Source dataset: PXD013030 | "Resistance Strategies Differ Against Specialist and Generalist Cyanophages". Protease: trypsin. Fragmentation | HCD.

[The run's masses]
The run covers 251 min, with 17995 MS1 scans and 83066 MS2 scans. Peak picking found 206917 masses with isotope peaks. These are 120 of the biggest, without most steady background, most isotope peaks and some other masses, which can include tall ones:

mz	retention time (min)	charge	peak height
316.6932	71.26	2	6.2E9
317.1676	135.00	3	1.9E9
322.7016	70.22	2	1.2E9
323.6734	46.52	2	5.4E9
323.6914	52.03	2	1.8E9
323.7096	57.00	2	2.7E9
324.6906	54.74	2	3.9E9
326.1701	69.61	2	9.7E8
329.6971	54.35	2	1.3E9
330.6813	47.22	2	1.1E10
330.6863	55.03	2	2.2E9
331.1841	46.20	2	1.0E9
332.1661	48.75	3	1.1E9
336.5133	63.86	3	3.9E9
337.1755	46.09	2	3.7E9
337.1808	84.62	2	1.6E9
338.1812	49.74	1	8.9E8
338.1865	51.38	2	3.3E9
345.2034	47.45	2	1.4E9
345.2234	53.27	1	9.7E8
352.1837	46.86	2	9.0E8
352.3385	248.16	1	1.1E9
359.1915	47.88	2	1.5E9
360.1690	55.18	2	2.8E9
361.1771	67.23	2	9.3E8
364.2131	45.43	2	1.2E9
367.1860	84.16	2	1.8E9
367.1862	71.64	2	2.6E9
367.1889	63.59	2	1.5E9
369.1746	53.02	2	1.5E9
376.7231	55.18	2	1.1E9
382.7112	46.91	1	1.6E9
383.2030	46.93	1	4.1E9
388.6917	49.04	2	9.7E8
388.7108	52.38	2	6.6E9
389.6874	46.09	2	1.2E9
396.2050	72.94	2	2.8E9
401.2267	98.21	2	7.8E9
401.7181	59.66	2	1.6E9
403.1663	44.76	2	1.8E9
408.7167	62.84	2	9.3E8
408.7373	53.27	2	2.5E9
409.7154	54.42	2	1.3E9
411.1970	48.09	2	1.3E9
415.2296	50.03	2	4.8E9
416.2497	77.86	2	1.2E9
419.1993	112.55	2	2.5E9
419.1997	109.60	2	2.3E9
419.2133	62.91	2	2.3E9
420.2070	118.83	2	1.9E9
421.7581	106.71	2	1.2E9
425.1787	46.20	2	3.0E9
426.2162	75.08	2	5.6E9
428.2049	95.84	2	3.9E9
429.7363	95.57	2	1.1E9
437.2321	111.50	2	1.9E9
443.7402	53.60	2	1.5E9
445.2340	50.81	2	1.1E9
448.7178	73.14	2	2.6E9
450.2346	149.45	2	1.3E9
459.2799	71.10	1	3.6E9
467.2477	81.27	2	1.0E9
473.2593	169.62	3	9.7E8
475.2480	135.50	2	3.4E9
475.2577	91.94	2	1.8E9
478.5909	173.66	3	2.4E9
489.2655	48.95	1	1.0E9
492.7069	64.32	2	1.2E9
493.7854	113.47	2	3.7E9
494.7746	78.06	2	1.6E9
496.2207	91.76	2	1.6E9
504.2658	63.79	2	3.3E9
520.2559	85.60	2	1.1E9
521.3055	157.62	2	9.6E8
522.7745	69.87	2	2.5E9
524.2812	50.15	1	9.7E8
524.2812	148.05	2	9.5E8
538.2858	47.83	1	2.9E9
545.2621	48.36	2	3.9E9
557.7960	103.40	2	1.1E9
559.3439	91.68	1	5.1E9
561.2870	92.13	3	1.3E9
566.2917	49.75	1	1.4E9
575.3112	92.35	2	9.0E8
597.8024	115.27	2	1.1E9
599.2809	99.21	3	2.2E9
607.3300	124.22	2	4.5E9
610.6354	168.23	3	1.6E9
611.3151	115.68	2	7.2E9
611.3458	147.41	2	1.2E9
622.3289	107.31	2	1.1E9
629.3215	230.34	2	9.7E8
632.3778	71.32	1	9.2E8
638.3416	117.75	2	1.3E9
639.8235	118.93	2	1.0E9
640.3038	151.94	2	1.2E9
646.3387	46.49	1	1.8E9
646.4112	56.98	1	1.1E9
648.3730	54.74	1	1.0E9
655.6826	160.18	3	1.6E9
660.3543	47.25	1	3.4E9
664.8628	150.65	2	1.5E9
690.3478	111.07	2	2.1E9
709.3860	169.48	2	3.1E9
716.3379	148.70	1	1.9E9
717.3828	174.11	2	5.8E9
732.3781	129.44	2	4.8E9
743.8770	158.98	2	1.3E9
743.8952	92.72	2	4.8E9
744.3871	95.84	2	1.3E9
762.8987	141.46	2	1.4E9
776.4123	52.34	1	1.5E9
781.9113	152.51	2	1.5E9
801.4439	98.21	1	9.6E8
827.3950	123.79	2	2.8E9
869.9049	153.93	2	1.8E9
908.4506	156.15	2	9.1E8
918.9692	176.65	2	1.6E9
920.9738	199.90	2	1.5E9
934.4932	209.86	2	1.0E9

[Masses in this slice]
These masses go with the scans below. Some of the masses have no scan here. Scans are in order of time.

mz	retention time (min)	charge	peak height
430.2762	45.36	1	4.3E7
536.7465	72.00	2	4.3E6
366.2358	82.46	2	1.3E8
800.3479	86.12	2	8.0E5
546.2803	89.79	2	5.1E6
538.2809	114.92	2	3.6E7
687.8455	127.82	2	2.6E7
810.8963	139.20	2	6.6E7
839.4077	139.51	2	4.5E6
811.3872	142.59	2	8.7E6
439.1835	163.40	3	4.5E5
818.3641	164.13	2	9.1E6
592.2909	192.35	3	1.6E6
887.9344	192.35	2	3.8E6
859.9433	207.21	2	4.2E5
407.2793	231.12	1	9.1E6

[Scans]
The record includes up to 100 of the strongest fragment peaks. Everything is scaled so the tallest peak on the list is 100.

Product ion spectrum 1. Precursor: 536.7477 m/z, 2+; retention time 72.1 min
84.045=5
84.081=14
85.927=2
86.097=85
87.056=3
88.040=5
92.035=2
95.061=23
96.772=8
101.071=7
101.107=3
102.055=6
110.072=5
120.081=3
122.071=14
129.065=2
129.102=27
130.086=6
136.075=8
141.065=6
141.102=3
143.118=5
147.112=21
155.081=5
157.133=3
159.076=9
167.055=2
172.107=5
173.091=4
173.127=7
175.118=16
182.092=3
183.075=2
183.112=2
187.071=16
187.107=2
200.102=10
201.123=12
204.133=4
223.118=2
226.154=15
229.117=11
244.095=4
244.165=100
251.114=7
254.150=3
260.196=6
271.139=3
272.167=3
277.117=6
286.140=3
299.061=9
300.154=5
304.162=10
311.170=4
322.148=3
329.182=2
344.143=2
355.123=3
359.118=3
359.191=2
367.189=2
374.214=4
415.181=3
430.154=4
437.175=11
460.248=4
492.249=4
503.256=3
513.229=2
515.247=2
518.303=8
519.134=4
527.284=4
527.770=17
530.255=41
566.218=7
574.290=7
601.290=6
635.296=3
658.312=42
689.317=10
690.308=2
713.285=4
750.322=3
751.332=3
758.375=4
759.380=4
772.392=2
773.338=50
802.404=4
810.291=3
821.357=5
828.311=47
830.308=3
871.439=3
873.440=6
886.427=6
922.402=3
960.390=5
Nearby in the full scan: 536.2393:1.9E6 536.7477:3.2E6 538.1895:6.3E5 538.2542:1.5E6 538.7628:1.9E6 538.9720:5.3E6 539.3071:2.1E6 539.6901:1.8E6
Rank 1: ADIDGAPEER (near certain)
Labelled peaks: [(86.097, "imm(L/I)"), (773.338, "y7"), (658.312, "y6"), (530.255, "y4"), (187.071, "b2"), (175.118, "y1"), (304.162, "y2"), (159.076, "a2"), (601.290, "y5"), (886.427, "y8"), (102.055, "imm(E)"), (88.040, "imm(D)"), (300.154, "b3"), (84.045, "imm(E-H2O)"), (415.181, "b4"), (286.140, "int(IDG)"), (344.143, "int(DID)"), (513.229, "y4-NH3")]

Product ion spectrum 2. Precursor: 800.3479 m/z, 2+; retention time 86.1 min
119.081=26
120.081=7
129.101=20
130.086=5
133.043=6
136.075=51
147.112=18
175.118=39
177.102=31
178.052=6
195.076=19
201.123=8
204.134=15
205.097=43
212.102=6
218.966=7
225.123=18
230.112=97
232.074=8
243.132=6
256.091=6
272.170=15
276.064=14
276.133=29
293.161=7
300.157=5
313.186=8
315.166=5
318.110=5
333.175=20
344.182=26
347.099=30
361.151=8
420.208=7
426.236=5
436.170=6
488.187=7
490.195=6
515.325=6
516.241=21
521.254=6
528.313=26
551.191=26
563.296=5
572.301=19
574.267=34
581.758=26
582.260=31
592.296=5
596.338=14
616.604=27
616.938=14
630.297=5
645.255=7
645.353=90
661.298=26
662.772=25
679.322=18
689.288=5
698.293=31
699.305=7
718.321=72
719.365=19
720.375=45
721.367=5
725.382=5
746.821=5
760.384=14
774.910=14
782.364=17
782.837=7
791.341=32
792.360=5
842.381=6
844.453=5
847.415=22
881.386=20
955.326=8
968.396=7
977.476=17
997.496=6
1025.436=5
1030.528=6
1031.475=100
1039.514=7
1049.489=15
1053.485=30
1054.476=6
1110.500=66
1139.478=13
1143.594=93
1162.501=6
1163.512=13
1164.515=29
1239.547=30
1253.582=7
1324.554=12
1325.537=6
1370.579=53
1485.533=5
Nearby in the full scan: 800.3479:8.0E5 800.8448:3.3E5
Rank 1: TQMEGPNYSATSEGK (near certain)
Labelled peaks: [(230.112, "b2"), (1110.500, "y11"), (1370.579, "y13"), (136.075, "imm(Y)"), (791.341, "precursor-H2O^2"), (1239.547, "y12"), (1053.485, "y10"), (333.175, "y3"), (129.101, "y1-H2O"), (147.112, "y1"), (679.322, "y7"), (204.134, "y2"), (361.151, "b3"), (420.208, "y4"), (212.102, "b2-H2O"), (842.381, "y8"), (521.254, "y5"), (490.195, "b4"), (592.296, "y6"), (315.166, "y3-H2O"), (318.110, "int(MEG)"), (130.086, "y1-NH3")]

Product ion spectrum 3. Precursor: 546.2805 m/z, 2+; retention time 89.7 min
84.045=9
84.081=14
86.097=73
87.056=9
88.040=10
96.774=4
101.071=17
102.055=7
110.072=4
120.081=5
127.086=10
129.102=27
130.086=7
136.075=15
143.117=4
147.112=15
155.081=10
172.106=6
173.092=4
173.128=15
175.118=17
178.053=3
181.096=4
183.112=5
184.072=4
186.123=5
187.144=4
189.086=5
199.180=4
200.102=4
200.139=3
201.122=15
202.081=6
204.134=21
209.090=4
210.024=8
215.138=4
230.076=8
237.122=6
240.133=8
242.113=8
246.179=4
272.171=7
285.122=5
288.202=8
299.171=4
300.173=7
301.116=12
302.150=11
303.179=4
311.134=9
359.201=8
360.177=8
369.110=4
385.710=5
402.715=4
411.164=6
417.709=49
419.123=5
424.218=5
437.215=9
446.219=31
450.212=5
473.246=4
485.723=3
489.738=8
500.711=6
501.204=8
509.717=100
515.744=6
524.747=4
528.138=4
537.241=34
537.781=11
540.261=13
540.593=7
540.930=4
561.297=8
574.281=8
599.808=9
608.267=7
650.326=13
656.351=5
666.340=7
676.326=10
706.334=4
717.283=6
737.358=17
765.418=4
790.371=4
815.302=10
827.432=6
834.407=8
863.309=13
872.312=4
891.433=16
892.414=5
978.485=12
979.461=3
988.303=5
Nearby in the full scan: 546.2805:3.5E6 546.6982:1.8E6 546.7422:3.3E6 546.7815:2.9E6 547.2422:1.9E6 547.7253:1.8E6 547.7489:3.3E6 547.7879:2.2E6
Rank 1: LSGPSLSM[Oxidation]QR (near certain)
Labelled peaks: [(86.097, "imm(L/I)"), (417.709, "y7^2"), (537.241, "y4"), (446.219, "y8^2"), (737.358, "y6"), (175.118, "y1"), (101.071, "imm(Q)"), (891.433, "y8"), (201.122, "b2"), (173.128, "a2"), (650.326, "y5"), (437.215, "y8-H2O^2"), (84.045, "imm(Q-NH3)"), (834.407, "y7"), (240.133, "b3-H2O"), (360.177, "y6-H2O^2"), (489.738, "y9^2"), (242.113, "int(SGP)"), (827.432, "y8-CH4SO"), (385.710, "y7-CH4SO^2"), (450.212, "y3"), (183.112, "b2-H2O"), (424.218, "b5-H2O"), (473.246, "y4-CH4SO"), (303.179, "y2")]

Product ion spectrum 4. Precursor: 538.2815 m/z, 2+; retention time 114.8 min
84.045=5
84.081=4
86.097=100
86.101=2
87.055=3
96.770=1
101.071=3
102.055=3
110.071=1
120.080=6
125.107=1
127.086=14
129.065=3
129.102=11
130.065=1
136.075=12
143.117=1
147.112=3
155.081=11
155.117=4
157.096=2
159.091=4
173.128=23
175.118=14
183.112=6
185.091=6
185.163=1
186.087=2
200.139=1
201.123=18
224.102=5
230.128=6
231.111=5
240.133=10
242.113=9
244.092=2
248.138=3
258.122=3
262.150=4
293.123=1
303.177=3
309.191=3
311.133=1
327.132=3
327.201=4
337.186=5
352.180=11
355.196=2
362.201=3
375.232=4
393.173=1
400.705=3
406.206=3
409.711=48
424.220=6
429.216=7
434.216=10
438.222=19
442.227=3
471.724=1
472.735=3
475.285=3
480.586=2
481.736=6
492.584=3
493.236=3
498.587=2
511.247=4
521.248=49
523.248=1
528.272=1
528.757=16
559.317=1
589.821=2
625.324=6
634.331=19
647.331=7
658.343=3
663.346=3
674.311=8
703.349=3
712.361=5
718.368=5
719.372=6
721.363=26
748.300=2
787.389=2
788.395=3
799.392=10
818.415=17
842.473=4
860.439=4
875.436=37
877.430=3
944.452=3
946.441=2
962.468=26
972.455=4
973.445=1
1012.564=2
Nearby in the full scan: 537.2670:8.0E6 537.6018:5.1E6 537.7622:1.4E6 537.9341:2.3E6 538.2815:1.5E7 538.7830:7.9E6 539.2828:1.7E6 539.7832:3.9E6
Relative to scan 3, this peptide measures about 16.00 Da lighter. The peaks in common include that scan's b2, y1 and y2. Shifted by that mass: that scan's y3 to 434.216, y4 to 521.248, y5 to 634.331, y6 to 721.363, y7 to 818.415.
Rank 1: LSGPSLSMQR (near certain)
Labelled peaks: [(86.097, "imm(L/I)"), (521.248, "y4"), (409.711, "y7^2"), (875.436, "y8"), (721.363, "y6"), (962.468, "y9"), (173.128, "a2"), (634.331, "y5"), (438.222, "y8^2"), (201.123, "b2"), (818.415, "y7"), (127.086, "int(GP-CO)"), (175.118, "y1"), (352.180, "y6-H2O^2"), (155.081, "int(GP)"), (240.133, "b3-H2O"), (434.216, "y3"), (242.113, "int(SGP)"), (429.216, "y8-H2O^2"), (183.112, "b2-H2O"), (424.220, "b5-H2O"), (481.736, "y9^2"), (185.091, "int(PS)"), (84.045, "imm(Q-NH3)"), (337.186, "b4-H2O"), (224.102, "int(SGP-H2O)"), (327.201, "a4"), (101.071, "imm(Q)"), (442.227, "b5"), (472.735, "y9-H2O^2"), (303.177, "y2"), (944.452, "y9-H2O"), (703.349, "y6-H2O"), (400.705, "y7-H2O^2"), (157.096, "int(PS-CO)"), (355.196, "b4")]

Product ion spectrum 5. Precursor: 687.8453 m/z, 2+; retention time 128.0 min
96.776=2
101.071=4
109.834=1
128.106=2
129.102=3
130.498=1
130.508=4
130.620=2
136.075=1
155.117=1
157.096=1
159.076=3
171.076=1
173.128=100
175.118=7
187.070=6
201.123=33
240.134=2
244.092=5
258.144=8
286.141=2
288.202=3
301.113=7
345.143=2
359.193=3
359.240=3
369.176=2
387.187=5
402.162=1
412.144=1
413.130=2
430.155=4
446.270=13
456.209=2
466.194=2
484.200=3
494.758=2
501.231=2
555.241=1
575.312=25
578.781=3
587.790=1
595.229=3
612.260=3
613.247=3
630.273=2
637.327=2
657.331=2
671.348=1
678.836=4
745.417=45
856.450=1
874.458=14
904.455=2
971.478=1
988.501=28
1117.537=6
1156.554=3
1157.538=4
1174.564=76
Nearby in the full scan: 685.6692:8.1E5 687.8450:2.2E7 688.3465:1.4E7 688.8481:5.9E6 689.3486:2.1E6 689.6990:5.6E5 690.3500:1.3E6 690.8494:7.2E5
Rank 1: TVGENEGIESALR (near certain)
Labelled peaks: [(173.128, "a2"), (1174.564, "y11"), (745.417, "y7"), (201.123, "b2"), (988.501, "y9"), (575.312, "y5"), (874.458, "y8"), (446.270, "y4"), (258.144, "b3"), (175.118, "y1"), (301.113, "int(GEN)"), (187.070, "int(GE)"), (1117.537, "y10"), (387.187, "b4"), (244.092, "int(EN)"), (1157.538, "y11-NH3"), (678.836, "precursor-H2O^2"), (430.155, "int(GENE)"), (484.200, "b5-NH3"), (359.240, "y3"), (578.781, "y11-H2O^2"), (288.202, "y2"), (129.102, "int(VG-CO)"), (159.076, "int(SA)"), (359.193, "a4"), (612.260, "b6-H2O"), (1156.554, "y11-H2O"), (613.247, "b6-NH3"), (494.758, "y9^2"), (637.327, "y12^2"), (369.176, "b4-H2O"), (286.141, "int(VGE)"), (630.273, "b6"), (501.231, "b5"), (240.134, "b3-H2O"), (587.790, "y11^2"), (856.450, "y8-H2O"), (971.478, "y9-NH3"), (157.096, "int(VG)")]

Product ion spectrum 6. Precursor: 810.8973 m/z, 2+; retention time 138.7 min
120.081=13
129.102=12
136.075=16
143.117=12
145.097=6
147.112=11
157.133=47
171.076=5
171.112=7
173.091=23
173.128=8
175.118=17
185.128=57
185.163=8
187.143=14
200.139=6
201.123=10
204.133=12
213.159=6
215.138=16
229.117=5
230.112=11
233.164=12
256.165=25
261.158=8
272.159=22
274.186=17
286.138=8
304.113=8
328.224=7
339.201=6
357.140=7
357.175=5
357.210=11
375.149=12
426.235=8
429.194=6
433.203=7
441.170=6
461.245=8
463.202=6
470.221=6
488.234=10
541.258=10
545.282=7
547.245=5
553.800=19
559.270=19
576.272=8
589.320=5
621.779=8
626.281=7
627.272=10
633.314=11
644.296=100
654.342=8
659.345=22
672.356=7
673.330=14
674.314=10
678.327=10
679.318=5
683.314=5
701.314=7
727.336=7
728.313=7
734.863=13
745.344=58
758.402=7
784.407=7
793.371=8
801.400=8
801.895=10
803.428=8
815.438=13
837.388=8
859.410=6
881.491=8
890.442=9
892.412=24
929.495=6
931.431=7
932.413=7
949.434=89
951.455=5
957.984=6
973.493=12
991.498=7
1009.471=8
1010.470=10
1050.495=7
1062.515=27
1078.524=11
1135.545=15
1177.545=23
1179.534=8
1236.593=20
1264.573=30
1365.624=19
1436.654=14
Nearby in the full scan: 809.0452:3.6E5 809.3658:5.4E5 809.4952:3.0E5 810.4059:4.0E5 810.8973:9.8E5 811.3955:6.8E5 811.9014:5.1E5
Rank 1: AIATSDLGFTPNNDGK (near certain)
Labelled peaks: [(644.296, "y6"), (949.434, "y9"), (745.344, "y7"), (185.128, "b2"), (157.133, "a2"), (1264.573, "y12"), (1062.515, "y10"), (256.165, "b3"), (892.412, "y8"), (173.091, "int(AT)"), (1177.545, "y11"), (1365.624, "y13"), (559.270, "b6"), (1436.654, "y14"), (120.081, "imm(F)"), (375.149, "int(ATSD)"), (129.102, "y1-H2O"), (143.117, "int(LG-CO)"), (204.133, "y2"), (147.112, "y1"), (357.210, "b4"), (201.123, "int(DL-CO)"), (801.895, "precursor-H2O^2"), (674.314, "y13-H2O^2"), (627.272, "y6-NH3"), (541.258, "b6-H2O"), (426.235, "b5-H2O"), (654.342, "b7-H2O"), (304.113, "int(TSD)"), (286.138, "int(DLG)"), (727.336, "y7-H2O"), (931.431, "y9-H2O"), (728.313, "y7-NH3"), (672.356, "b7"), (433.203, "y4"), (171.112, "int(LG)"), (932.413, "y9-NH3"), (626.281, "y6-H2O"), (441.170, "int(PNND)"), (339.201, "b4-H2O"), (145.097, "int(AT-CO)"), (547.245, "y5"), (229.117, "int(DL)"), (683.314, "y13^2")]

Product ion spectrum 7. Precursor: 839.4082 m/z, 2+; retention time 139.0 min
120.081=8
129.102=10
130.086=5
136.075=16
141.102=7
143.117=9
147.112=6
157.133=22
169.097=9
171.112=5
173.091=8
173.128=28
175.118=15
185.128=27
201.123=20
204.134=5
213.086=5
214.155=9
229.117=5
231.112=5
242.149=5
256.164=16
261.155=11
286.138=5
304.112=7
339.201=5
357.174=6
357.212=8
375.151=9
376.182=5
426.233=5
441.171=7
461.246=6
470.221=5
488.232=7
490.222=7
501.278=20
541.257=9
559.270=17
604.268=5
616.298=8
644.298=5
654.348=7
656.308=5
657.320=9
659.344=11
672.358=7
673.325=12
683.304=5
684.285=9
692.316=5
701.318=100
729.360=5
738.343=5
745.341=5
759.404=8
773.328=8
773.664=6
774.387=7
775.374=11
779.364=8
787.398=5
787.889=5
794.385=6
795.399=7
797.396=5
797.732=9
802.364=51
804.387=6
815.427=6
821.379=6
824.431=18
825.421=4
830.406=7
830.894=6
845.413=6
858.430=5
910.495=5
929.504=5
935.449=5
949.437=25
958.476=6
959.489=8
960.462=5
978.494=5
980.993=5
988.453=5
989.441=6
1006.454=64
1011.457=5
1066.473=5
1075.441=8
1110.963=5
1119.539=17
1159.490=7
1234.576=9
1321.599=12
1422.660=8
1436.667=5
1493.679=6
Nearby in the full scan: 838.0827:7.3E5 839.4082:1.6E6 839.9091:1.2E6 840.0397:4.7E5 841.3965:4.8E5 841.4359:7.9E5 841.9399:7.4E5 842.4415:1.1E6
Against scan 6, this peptide measures about 57.02 Da heavier. Recurring here: scan 6's b2, b3, b4, b6, b7, y1 and y2. Moved by the same mass: scan 6's y4 to 490.222, y5 to 604.268, y6 to 701.318, y7 to 802.364, y8 to 949.437.
Rank 1: AIATSDLGFTPNND[Carbamidomethyl]GK (likely)
Labelled peaks: [(701.318, "y6"), (1006.454, "y9"), (802.364, "y7"), (185.128, "b2"), (949.437, "y8"), (157.133, "a2"), (201.123, "int(DL-CO)"), (1119.539, "y10"), (559.270, "b6"), (256.164, "b3"), (1321.599, "y12"), (129.102, "y1-H2O"), (1234.576, "y11"), (541.257, "b6-H2O"), (143.117, "int(LG-CO)"), (375.151, "int(ATSD)"), (357.212, "b4"), (120.081, "imm(F)"), (959.489, "b10-H2O"), (173.091, "int(AT)"), (490.222, "y4"), (654.348, "b7-H2O"), (672.358, "b7"), (830.406, "precursor-H2O^2"), (304.112, "int(TSD)"), (830.894, "precursor-NH3^2"), (147.112, "y1"), (1493.679, "y14"), (988.453, "y9-H2O"), (204.134, "y2"), (738.343, "y14-H2O^2"), (286.138, "int(DLG)"), (604.268, "y5"), (376.182, "y3"), (339.201, "b4-H2O"), (229.117, "int(DL)"), (130.086, "y1-NH3"), (171.112, "int(LG)"), (858.430, "b9-H2O"), (683.304, "y6-H2O"), (426.233, "b5-H2O")]

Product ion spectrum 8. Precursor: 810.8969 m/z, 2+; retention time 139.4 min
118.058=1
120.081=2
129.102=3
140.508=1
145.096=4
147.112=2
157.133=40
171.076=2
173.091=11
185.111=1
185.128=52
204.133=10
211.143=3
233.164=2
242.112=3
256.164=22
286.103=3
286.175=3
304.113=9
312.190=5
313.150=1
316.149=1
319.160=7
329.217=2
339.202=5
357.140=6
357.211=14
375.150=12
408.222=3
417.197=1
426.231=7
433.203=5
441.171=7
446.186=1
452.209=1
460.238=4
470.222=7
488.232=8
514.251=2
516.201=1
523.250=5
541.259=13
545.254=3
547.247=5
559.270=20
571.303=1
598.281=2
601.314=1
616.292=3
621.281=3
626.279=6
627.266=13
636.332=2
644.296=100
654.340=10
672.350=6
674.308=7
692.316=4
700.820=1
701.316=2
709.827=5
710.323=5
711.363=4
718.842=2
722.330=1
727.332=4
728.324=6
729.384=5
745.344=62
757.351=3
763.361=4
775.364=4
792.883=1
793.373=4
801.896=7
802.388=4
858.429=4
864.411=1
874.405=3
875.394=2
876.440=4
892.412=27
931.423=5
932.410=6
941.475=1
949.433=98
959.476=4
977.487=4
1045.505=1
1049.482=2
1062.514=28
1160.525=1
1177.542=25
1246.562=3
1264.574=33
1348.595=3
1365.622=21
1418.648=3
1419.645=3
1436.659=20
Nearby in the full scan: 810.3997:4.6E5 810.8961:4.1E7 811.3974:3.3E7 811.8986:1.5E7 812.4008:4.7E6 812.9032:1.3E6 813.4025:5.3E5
Same precursor as scan 6. Shared peaks include that scan's y7, y8, y9, y10, y11, y12, y13 and y14.
Rank 1: AIATSDLGFTPNNDGK (near certain)
Labelled peaks: [(644.296, "y6"), (949.433, "y9"), (745.344, "y7"), (185.128, "b2"), (157.133, "a2"), (1264.574, "y12"), (1062.514, "y10"), (892.412, "y8"), (1177.542, "y11"), (256.164, "b3"), (1365.622, "y13"), (1436.659, "y14"), (559.270, "b6"), (357.211, "b4"), (541.259, "b6-H2O"), (627.266, "y6-NH3"), (375.150, "int(ATSD)"), (173.091, "int(AT)"), (204.133, "y2"), (654.340, "b7-H2O"), (304.113, "int(TSD)"), (441.171, "int(PNND)"), (674.308, "y13-H2O^2"), (426.231, "b5-H2O"), (319.160, "y3"), (932.410, "y9-NH3"), (672.350, "b7"), (728.324, "y7-NH3"), (433.203, "y4"), (523.250, "y10-NH3^2"), (710.323, "y14-NH3^2"), (339.202, "b4-H2O"), (931.423, "y9-H2O"), (547.247, "y5"), (709.827, "y14-H2O^2"), (711.363, "b8-H2O"), (959.476, "b10-H2O"), (977.487, "b10"), (145.096, "int(AT-CO)"), (727.332, "y7-H2O"), (858.429, "b9-H2O"), (876.440, "b9"), (1419.645, "y14-NH3"), (1348.595, "y13-NH3"), (1418.648, "y14-H2O"), (1246.562, "y12-H2O"), (874.405, "y8-H2O"), (286.103, "int(TSD-H2O)"), (129.102, "y1-H2O"), (286.175, "int(IAT)"), (329.217, "a4"), (120.081, "imm(F)"), (147.112, "y1"), (417.197, "int(TSDL)"), (1160.525, "y11-NH3"), (316.149, "int(SDL)"), (313.150, "int(TPN)")]

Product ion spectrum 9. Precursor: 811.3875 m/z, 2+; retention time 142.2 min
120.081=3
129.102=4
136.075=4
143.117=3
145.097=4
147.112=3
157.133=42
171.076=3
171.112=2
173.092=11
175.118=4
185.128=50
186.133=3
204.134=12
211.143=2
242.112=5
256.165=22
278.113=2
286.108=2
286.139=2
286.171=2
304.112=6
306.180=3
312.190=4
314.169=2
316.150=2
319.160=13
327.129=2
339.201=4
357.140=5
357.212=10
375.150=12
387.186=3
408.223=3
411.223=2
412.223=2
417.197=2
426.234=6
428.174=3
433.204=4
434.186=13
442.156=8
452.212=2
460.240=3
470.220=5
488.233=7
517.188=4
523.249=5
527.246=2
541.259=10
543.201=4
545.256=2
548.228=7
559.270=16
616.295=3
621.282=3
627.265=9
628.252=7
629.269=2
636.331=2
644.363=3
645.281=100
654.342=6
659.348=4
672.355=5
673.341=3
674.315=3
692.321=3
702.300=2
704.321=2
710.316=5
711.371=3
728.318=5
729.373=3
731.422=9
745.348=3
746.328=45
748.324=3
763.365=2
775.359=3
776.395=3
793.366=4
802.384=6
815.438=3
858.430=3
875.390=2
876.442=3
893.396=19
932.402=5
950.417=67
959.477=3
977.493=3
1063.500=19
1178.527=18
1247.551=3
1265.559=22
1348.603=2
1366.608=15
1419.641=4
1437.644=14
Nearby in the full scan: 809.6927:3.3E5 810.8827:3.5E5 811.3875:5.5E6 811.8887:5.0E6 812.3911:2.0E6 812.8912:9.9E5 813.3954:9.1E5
Compared with scan 6, the neutral mass is about 0.98 Da heavier. The peaks in common include that scan's b2, b3, b4, b6, b7, y1 and y2. Shifted by that mass: that scan's y4 to 434.186, y5 to 548.228, y6 to 645.281, y7 to 746.328, y8 to 893.396.
Rank 1: AIATSDLGFTPNN[Deamidated]DGK (very likely); alternatively AIATSDLGFTPN[Deamidated]NDGK (long shot)
The fragments leave the site open.
Labelled peaks (top candidate): [(645.281, "y6"), (950.417, "y9"), (185.128, "b2"), (746.328, "y7"), (157.133, "a2"), (1265.559, "y12"), (256.165, "b3"), (893.396, "y8"), (1063.500, "y10"), (1178.527, "y11"), (559.270, "b6"), (1366.608, "y13"), (1437.644, "y14"), (319.160, "y3"), (434.186, "y4"), (375.150, "int(ATSD)"), (204.134, "y2"), (173.092, "int(AT)"), (357.212, "b4"), (541.259, "b6-H2O"), (627.265, "y6-H2O"), (442.156, "int(PNN[Deamidated]D)"), (628.252, "y6-NH3"), (548.228, "y5"), (304.112, "int(TSD)"), (802.384, "precursor-H2O^2"), (426.234, "b5-H2O"), (654.342, "b7-H2O"), (728.318, "y7-H2O"), (672.355, "b7"), (523.249, "y10-H2O^2"), (932.402, "y9-H2O"), (710.316, "y14-H2O^2"), (145.097, "int(AT-CO)"), (129.102, "y1-H2O"), (339.201, "b4-H2O"), (1419.641, "y14-H2O"), (433.204, "int(DLGF)"), (147.112, "y1"), (858.430, "b9-H2O"), (186.133, "b2 M+1"), (711.371, "b8-H2O"), (977.493, "b10"), (959.477, "b10-H2O"), (876.442, "b9"), (1247.551, "y12-H2O"), (428.174, "int(TPNN[Deamidated])"), (729.373, "b8"), (644.363, "a7"), (120.081, "imm(F)"), (143.117, "int(LG-CO)"), (875.390, "y8-H2O"), (327.129, "int(PNN[Deamidated])"), (417.197, "int(TSDL)"), (171.112, "int(LG)"), (316.150, "int(SDL)"), (1348.603, "y13-H2O"), (286.139, "int(DLG)")]

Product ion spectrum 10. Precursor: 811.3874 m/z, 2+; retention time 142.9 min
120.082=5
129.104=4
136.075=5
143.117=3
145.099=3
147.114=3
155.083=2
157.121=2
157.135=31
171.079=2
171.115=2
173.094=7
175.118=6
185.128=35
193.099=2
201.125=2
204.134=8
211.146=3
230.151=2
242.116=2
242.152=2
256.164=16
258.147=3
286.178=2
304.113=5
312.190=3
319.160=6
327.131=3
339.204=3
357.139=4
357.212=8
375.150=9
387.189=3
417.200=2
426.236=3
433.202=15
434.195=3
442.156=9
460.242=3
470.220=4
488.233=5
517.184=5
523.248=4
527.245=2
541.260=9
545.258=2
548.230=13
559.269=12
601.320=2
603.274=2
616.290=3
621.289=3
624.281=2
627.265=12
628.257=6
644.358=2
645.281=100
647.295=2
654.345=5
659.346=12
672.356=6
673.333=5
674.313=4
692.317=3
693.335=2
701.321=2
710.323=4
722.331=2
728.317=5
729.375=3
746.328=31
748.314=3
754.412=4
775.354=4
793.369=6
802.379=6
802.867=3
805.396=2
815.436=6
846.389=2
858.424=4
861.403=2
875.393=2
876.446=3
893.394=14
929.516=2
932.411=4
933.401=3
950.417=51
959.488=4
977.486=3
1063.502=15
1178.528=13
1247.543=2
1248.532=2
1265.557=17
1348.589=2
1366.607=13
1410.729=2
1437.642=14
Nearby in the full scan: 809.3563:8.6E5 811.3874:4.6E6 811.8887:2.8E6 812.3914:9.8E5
The same precursor as scan 9. A modification may sit on another residue here, which would move the fragments between the two sites. Recurring here: scan 9's y7, y8, y9, y10, y11, y12, y13 and y14.
Rank 1: AIATSDLGFTPN[Deamidated]NDGK (likely); alternatively AIATSDLGFTPNN[Deamidated]DGK (long shot)
The fragments leave the site open.
Labelled peaks (top candidate): [(645.281, "y6"), (950.417, "y9"), (185.128, "b2"), (157.135, "a2"), (746.328, "y7"), (1265.557, "y12"), (256.164, "b3"), (1063.502, "y10"), (433.202, "y4"), (1437.642, "y14"), (893.394, "y8"), (548.230, "y5"), (1366.607, "y13"), (1178.528, "y11"), (627.265, "y6-H2O"), (559.269, "b6"), (541.260, "b6-H2O"), (375.150, "int(ATSD)"), (442.156, "int(PN[Deamidated]ND)"), (357.212, "b4"), (204.134, "y2"), (672.356, "b7"), (628.257, "y6-NH3"), (319.160, "y3"), (802.379, "precursor-H2O^2"), (654.345, "b7-H2O"), (728.317, "y7-H2O"), (120.082, "imm(F)"), (304.113, "int(TSD)"), (959.488, "b10-H2O"), (710.323, "y14-H2O^2"), (523.248, "y10-H2O^2"), (858.424, "b9-H2O"), (932.411, "y9-H2O"), (876.446, "b9"), (426.236, "b5-H2O"), (977.486, "b10"), (802.867, "precursor-NH3^2"), (339.204, "b4-H2O"), (147.114, "y1"), (327.131, "int(PN[Deamidated]N)"), (729.375, "b8"), (644.358, "a7"), (286.178, "int(IAT)"), (875.393, "y8-H2O"), (1248.532, "y12-NH3"), (417.200, "int(TSDL)"), (624.281, "y12-H2O^2"), (1348.589, "y13-H2O"), (1247.543, "y12-H2O")]

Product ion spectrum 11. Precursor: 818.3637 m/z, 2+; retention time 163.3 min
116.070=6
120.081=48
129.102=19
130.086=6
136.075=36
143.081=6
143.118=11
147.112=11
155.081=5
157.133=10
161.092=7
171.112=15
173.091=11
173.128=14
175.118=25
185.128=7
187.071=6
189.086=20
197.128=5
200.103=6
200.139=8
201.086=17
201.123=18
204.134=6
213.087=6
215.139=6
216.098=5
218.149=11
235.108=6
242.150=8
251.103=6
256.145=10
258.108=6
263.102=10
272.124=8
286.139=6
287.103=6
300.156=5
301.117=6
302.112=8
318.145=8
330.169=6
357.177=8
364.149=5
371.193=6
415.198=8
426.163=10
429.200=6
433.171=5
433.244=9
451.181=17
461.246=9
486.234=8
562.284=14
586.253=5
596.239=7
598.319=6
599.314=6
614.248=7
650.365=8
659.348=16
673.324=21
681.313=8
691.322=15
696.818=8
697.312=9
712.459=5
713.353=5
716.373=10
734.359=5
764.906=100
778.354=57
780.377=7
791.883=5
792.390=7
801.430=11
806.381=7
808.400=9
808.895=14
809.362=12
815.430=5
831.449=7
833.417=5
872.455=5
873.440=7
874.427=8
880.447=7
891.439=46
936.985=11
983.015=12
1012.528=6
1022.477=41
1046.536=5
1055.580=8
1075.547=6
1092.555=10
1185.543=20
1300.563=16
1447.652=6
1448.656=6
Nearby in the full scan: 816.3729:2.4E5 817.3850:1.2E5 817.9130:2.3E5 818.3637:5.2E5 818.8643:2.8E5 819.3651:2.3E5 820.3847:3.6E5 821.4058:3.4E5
Rank 1: unidentified

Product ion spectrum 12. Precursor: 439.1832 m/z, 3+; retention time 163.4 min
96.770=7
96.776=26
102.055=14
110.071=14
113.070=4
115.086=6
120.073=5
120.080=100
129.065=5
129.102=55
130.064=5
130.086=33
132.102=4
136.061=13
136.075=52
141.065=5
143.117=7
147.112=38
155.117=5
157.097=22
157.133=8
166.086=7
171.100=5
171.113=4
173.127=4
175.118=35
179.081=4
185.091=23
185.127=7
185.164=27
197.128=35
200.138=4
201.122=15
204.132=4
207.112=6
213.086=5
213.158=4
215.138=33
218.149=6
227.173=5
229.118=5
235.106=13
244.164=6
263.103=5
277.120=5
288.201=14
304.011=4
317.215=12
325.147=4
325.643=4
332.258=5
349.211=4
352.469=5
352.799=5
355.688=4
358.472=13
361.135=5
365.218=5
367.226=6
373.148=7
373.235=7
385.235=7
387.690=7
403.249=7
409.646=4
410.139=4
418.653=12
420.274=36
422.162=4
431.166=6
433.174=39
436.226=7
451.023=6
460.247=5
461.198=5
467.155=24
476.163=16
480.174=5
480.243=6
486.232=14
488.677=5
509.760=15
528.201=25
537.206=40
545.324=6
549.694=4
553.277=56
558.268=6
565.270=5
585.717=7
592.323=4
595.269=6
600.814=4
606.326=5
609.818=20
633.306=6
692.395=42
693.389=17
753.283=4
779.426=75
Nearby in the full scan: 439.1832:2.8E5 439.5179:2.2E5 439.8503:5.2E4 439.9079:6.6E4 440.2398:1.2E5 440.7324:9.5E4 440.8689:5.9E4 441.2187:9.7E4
Rank 1: ELPDLDDDFAK with a calcium ion in place of two protons (+37.947 Da); the site is not settled (very likely)
Labelled peaks: [(120.080, "imm(F)"), (129.102, "y1-H2O"), (537.206, "y9^2"), (433.174, "precursor-H2O^3"), (147.112, "y1"), (215.138, "a2"), (130.086, "y1-NH3"), (528.201, "y9-H2O^2"), (201.122, "y2-NH3"), (102.055, "a1"), (358.472, "y9^3"), (218.149, "y2"), (595.269, "y5"), (480.243, "y4"), (431.166, "y7^2"), (365.218, "y3"), (488.677, "y8^2"), (200.138, "y2-H2O"), (422.162, "y7-H2O^2")]

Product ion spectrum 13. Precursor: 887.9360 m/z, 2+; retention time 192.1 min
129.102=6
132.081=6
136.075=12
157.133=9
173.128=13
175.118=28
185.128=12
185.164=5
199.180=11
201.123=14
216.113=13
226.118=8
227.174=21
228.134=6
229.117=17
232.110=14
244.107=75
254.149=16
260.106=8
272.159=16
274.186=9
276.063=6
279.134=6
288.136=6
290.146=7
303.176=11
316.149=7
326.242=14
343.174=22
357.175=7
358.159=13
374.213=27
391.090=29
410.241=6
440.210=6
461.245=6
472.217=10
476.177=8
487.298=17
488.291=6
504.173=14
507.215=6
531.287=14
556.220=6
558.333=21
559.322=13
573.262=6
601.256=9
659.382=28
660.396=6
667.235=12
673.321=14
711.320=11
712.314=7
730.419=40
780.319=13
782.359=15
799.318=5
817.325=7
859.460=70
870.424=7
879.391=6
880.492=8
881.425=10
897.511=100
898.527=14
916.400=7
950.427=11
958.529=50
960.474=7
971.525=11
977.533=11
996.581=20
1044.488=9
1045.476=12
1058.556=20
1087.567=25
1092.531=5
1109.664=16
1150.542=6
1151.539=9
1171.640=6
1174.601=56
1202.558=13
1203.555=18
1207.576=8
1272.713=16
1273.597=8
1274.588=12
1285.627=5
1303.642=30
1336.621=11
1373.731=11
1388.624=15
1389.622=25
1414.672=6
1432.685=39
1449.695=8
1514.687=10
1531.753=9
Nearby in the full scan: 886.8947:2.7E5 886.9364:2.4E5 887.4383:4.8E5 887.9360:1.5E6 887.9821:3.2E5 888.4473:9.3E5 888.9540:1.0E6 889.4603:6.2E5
Rank 1: GWVEESEVEATALAQR (near certain)
Labelled peaks: [(244.107, "b2"), (859.460, "y8"), (1174.601, "y11"), (958.529, "y9"), (730.419, "y7"), (1432.685, "y13"), (1303.642, "y12"), (175.118, "y1"), (659.382, "y6"), (374.213, "y3"), (1087.567, "y10"), (343.174, "b3"), (558.333, "y5"), (229.117, "int(VE)"), (487.298, "y4"), (201.123, "int(VE-CO)"), (358.159, "int(VEE)"), (216.113, "a2"), (185.128, "int(AL)"), (303.176, "y2"), (472.217, "b4"), (601.256, "b5"), (157.133, "int(AL-CO)"), (1531.753, "y14"), (316.149, "int(SEV)"), (916.400, "b8"), (573.262, "a5"), (1414.672, "y13-H2O"), (799.318, "b7-H2O"), (1285.627, "y12-H2O")]

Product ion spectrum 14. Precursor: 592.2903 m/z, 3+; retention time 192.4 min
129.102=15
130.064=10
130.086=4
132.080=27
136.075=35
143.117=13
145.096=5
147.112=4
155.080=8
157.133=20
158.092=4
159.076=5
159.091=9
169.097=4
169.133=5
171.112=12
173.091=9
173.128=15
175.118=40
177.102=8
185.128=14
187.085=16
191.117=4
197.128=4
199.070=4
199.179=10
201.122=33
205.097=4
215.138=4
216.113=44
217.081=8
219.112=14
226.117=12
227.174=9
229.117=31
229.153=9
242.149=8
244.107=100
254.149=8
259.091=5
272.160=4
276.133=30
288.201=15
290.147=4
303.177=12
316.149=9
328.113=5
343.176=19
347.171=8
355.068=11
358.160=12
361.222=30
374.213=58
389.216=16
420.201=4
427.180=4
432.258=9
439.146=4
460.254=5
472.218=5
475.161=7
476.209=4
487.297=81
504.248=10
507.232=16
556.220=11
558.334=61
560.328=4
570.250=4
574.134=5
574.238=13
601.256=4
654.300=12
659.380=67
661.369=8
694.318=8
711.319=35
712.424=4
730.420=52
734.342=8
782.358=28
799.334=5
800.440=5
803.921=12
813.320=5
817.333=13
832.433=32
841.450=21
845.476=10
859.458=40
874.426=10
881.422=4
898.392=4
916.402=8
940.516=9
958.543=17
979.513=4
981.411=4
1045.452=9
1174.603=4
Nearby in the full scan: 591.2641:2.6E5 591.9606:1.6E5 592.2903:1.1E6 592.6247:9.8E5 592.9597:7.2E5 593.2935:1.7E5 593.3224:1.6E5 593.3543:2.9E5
The same neutral mass as scan 13, at another charge and at about the same time. The peaks in common include scan 13's y2, y3, y4, y5, y6, y7, y8 and y11.
Rank 1: GWVEESEVEATALAQR (near certain)
Labelled peaks: [(244.107, "b2"), (487.297, "y4"), (659.380, "y6"), (558.334, "y5"), (374.213, "y3"), (730.420, "y7"), (216.113, "a2"), (175.118, "y1"), (859.458, "y8"), (201.122, "int(VE-CO)"), (229.117, "int(VE)"), (841.450, "y8-H2O"), (157.133, "int(AL-CO)"), (343.176, "b3"), (185.128, "int(AL)"), (817.333, "b7"), (358.160, "int(VEE)"), (303.177, "y2"), (940.516, "y9-H2O"), (316.149, "int(SEV)"), (1045.452, "b9"), (159.091, "imm(W)"), (173.091, "int(AT)"), (155.080, "int(AT-H2O)"), (916.402, "b8"), (217.081, "int(ES)"), (472.218, "b4"), (259.091, "int(EE)"), (145.096, "int(AT-CO)"), (199.070, "int(ES-H2O)"), (1174.603, "y11"), (601.256, "b5"), (158.092, "y1-NH3"), (898.392, "b8-H2O")]

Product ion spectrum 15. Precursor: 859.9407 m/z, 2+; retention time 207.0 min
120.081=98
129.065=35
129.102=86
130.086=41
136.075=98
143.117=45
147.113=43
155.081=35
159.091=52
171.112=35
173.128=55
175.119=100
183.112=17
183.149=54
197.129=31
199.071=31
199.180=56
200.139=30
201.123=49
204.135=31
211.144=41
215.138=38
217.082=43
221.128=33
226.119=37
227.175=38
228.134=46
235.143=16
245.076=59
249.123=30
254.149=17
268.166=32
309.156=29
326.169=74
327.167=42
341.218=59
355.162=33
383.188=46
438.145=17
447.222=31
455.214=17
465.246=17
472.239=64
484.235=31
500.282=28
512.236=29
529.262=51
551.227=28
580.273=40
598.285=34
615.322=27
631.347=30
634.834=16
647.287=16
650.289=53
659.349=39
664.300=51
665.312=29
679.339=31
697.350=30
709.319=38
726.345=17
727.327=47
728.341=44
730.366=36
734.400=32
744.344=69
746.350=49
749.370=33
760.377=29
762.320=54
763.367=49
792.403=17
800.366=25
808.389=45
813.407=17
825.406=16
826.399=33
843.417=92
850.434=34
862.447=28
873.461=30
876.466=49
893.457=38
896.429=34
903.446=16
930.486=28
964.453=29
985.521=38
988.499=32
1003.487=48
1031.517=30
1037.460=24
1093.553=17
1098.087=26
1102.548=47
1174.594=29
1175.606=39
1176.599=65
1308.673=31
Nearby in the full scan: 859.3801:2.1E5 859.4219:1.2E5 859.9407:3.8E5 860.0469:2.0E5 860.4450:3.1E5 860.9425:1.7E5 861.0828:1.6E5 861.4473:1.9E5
Rank 1: unknown

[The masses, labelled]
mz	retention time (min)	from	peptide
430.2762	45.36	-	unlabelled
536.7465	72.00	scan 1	ADIDGAPEER
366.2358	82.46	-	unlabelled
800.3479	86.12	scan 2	TQMEGPNYSATSEGK
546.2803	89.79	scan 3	LSGPSLSM[Oxidation]QR
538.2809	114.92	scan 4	LSGPSLSMQR
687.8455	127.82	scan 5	TVGENEGIESALR
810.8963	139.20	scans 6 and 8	AIATSDLGFTPNNDGK
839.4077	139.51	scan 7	AIATSDLGFTPNND[Carbamidomethyl]GK (uncertain)
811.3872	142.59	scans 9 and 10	AIATSDLGFTPNN[Deamidated]DGK (site uncertain)
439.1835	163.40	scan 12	ELPDLDDDFAK and a calcium ion in place of two protons (+37.947 Da), position not fixed by the fragments
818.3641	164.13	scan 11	unlabelled
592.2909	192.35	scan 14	GWVEESEVEATALAQR
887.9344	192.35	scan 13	GWVEESEVEATALAQR
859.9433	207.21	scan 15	unlabelled
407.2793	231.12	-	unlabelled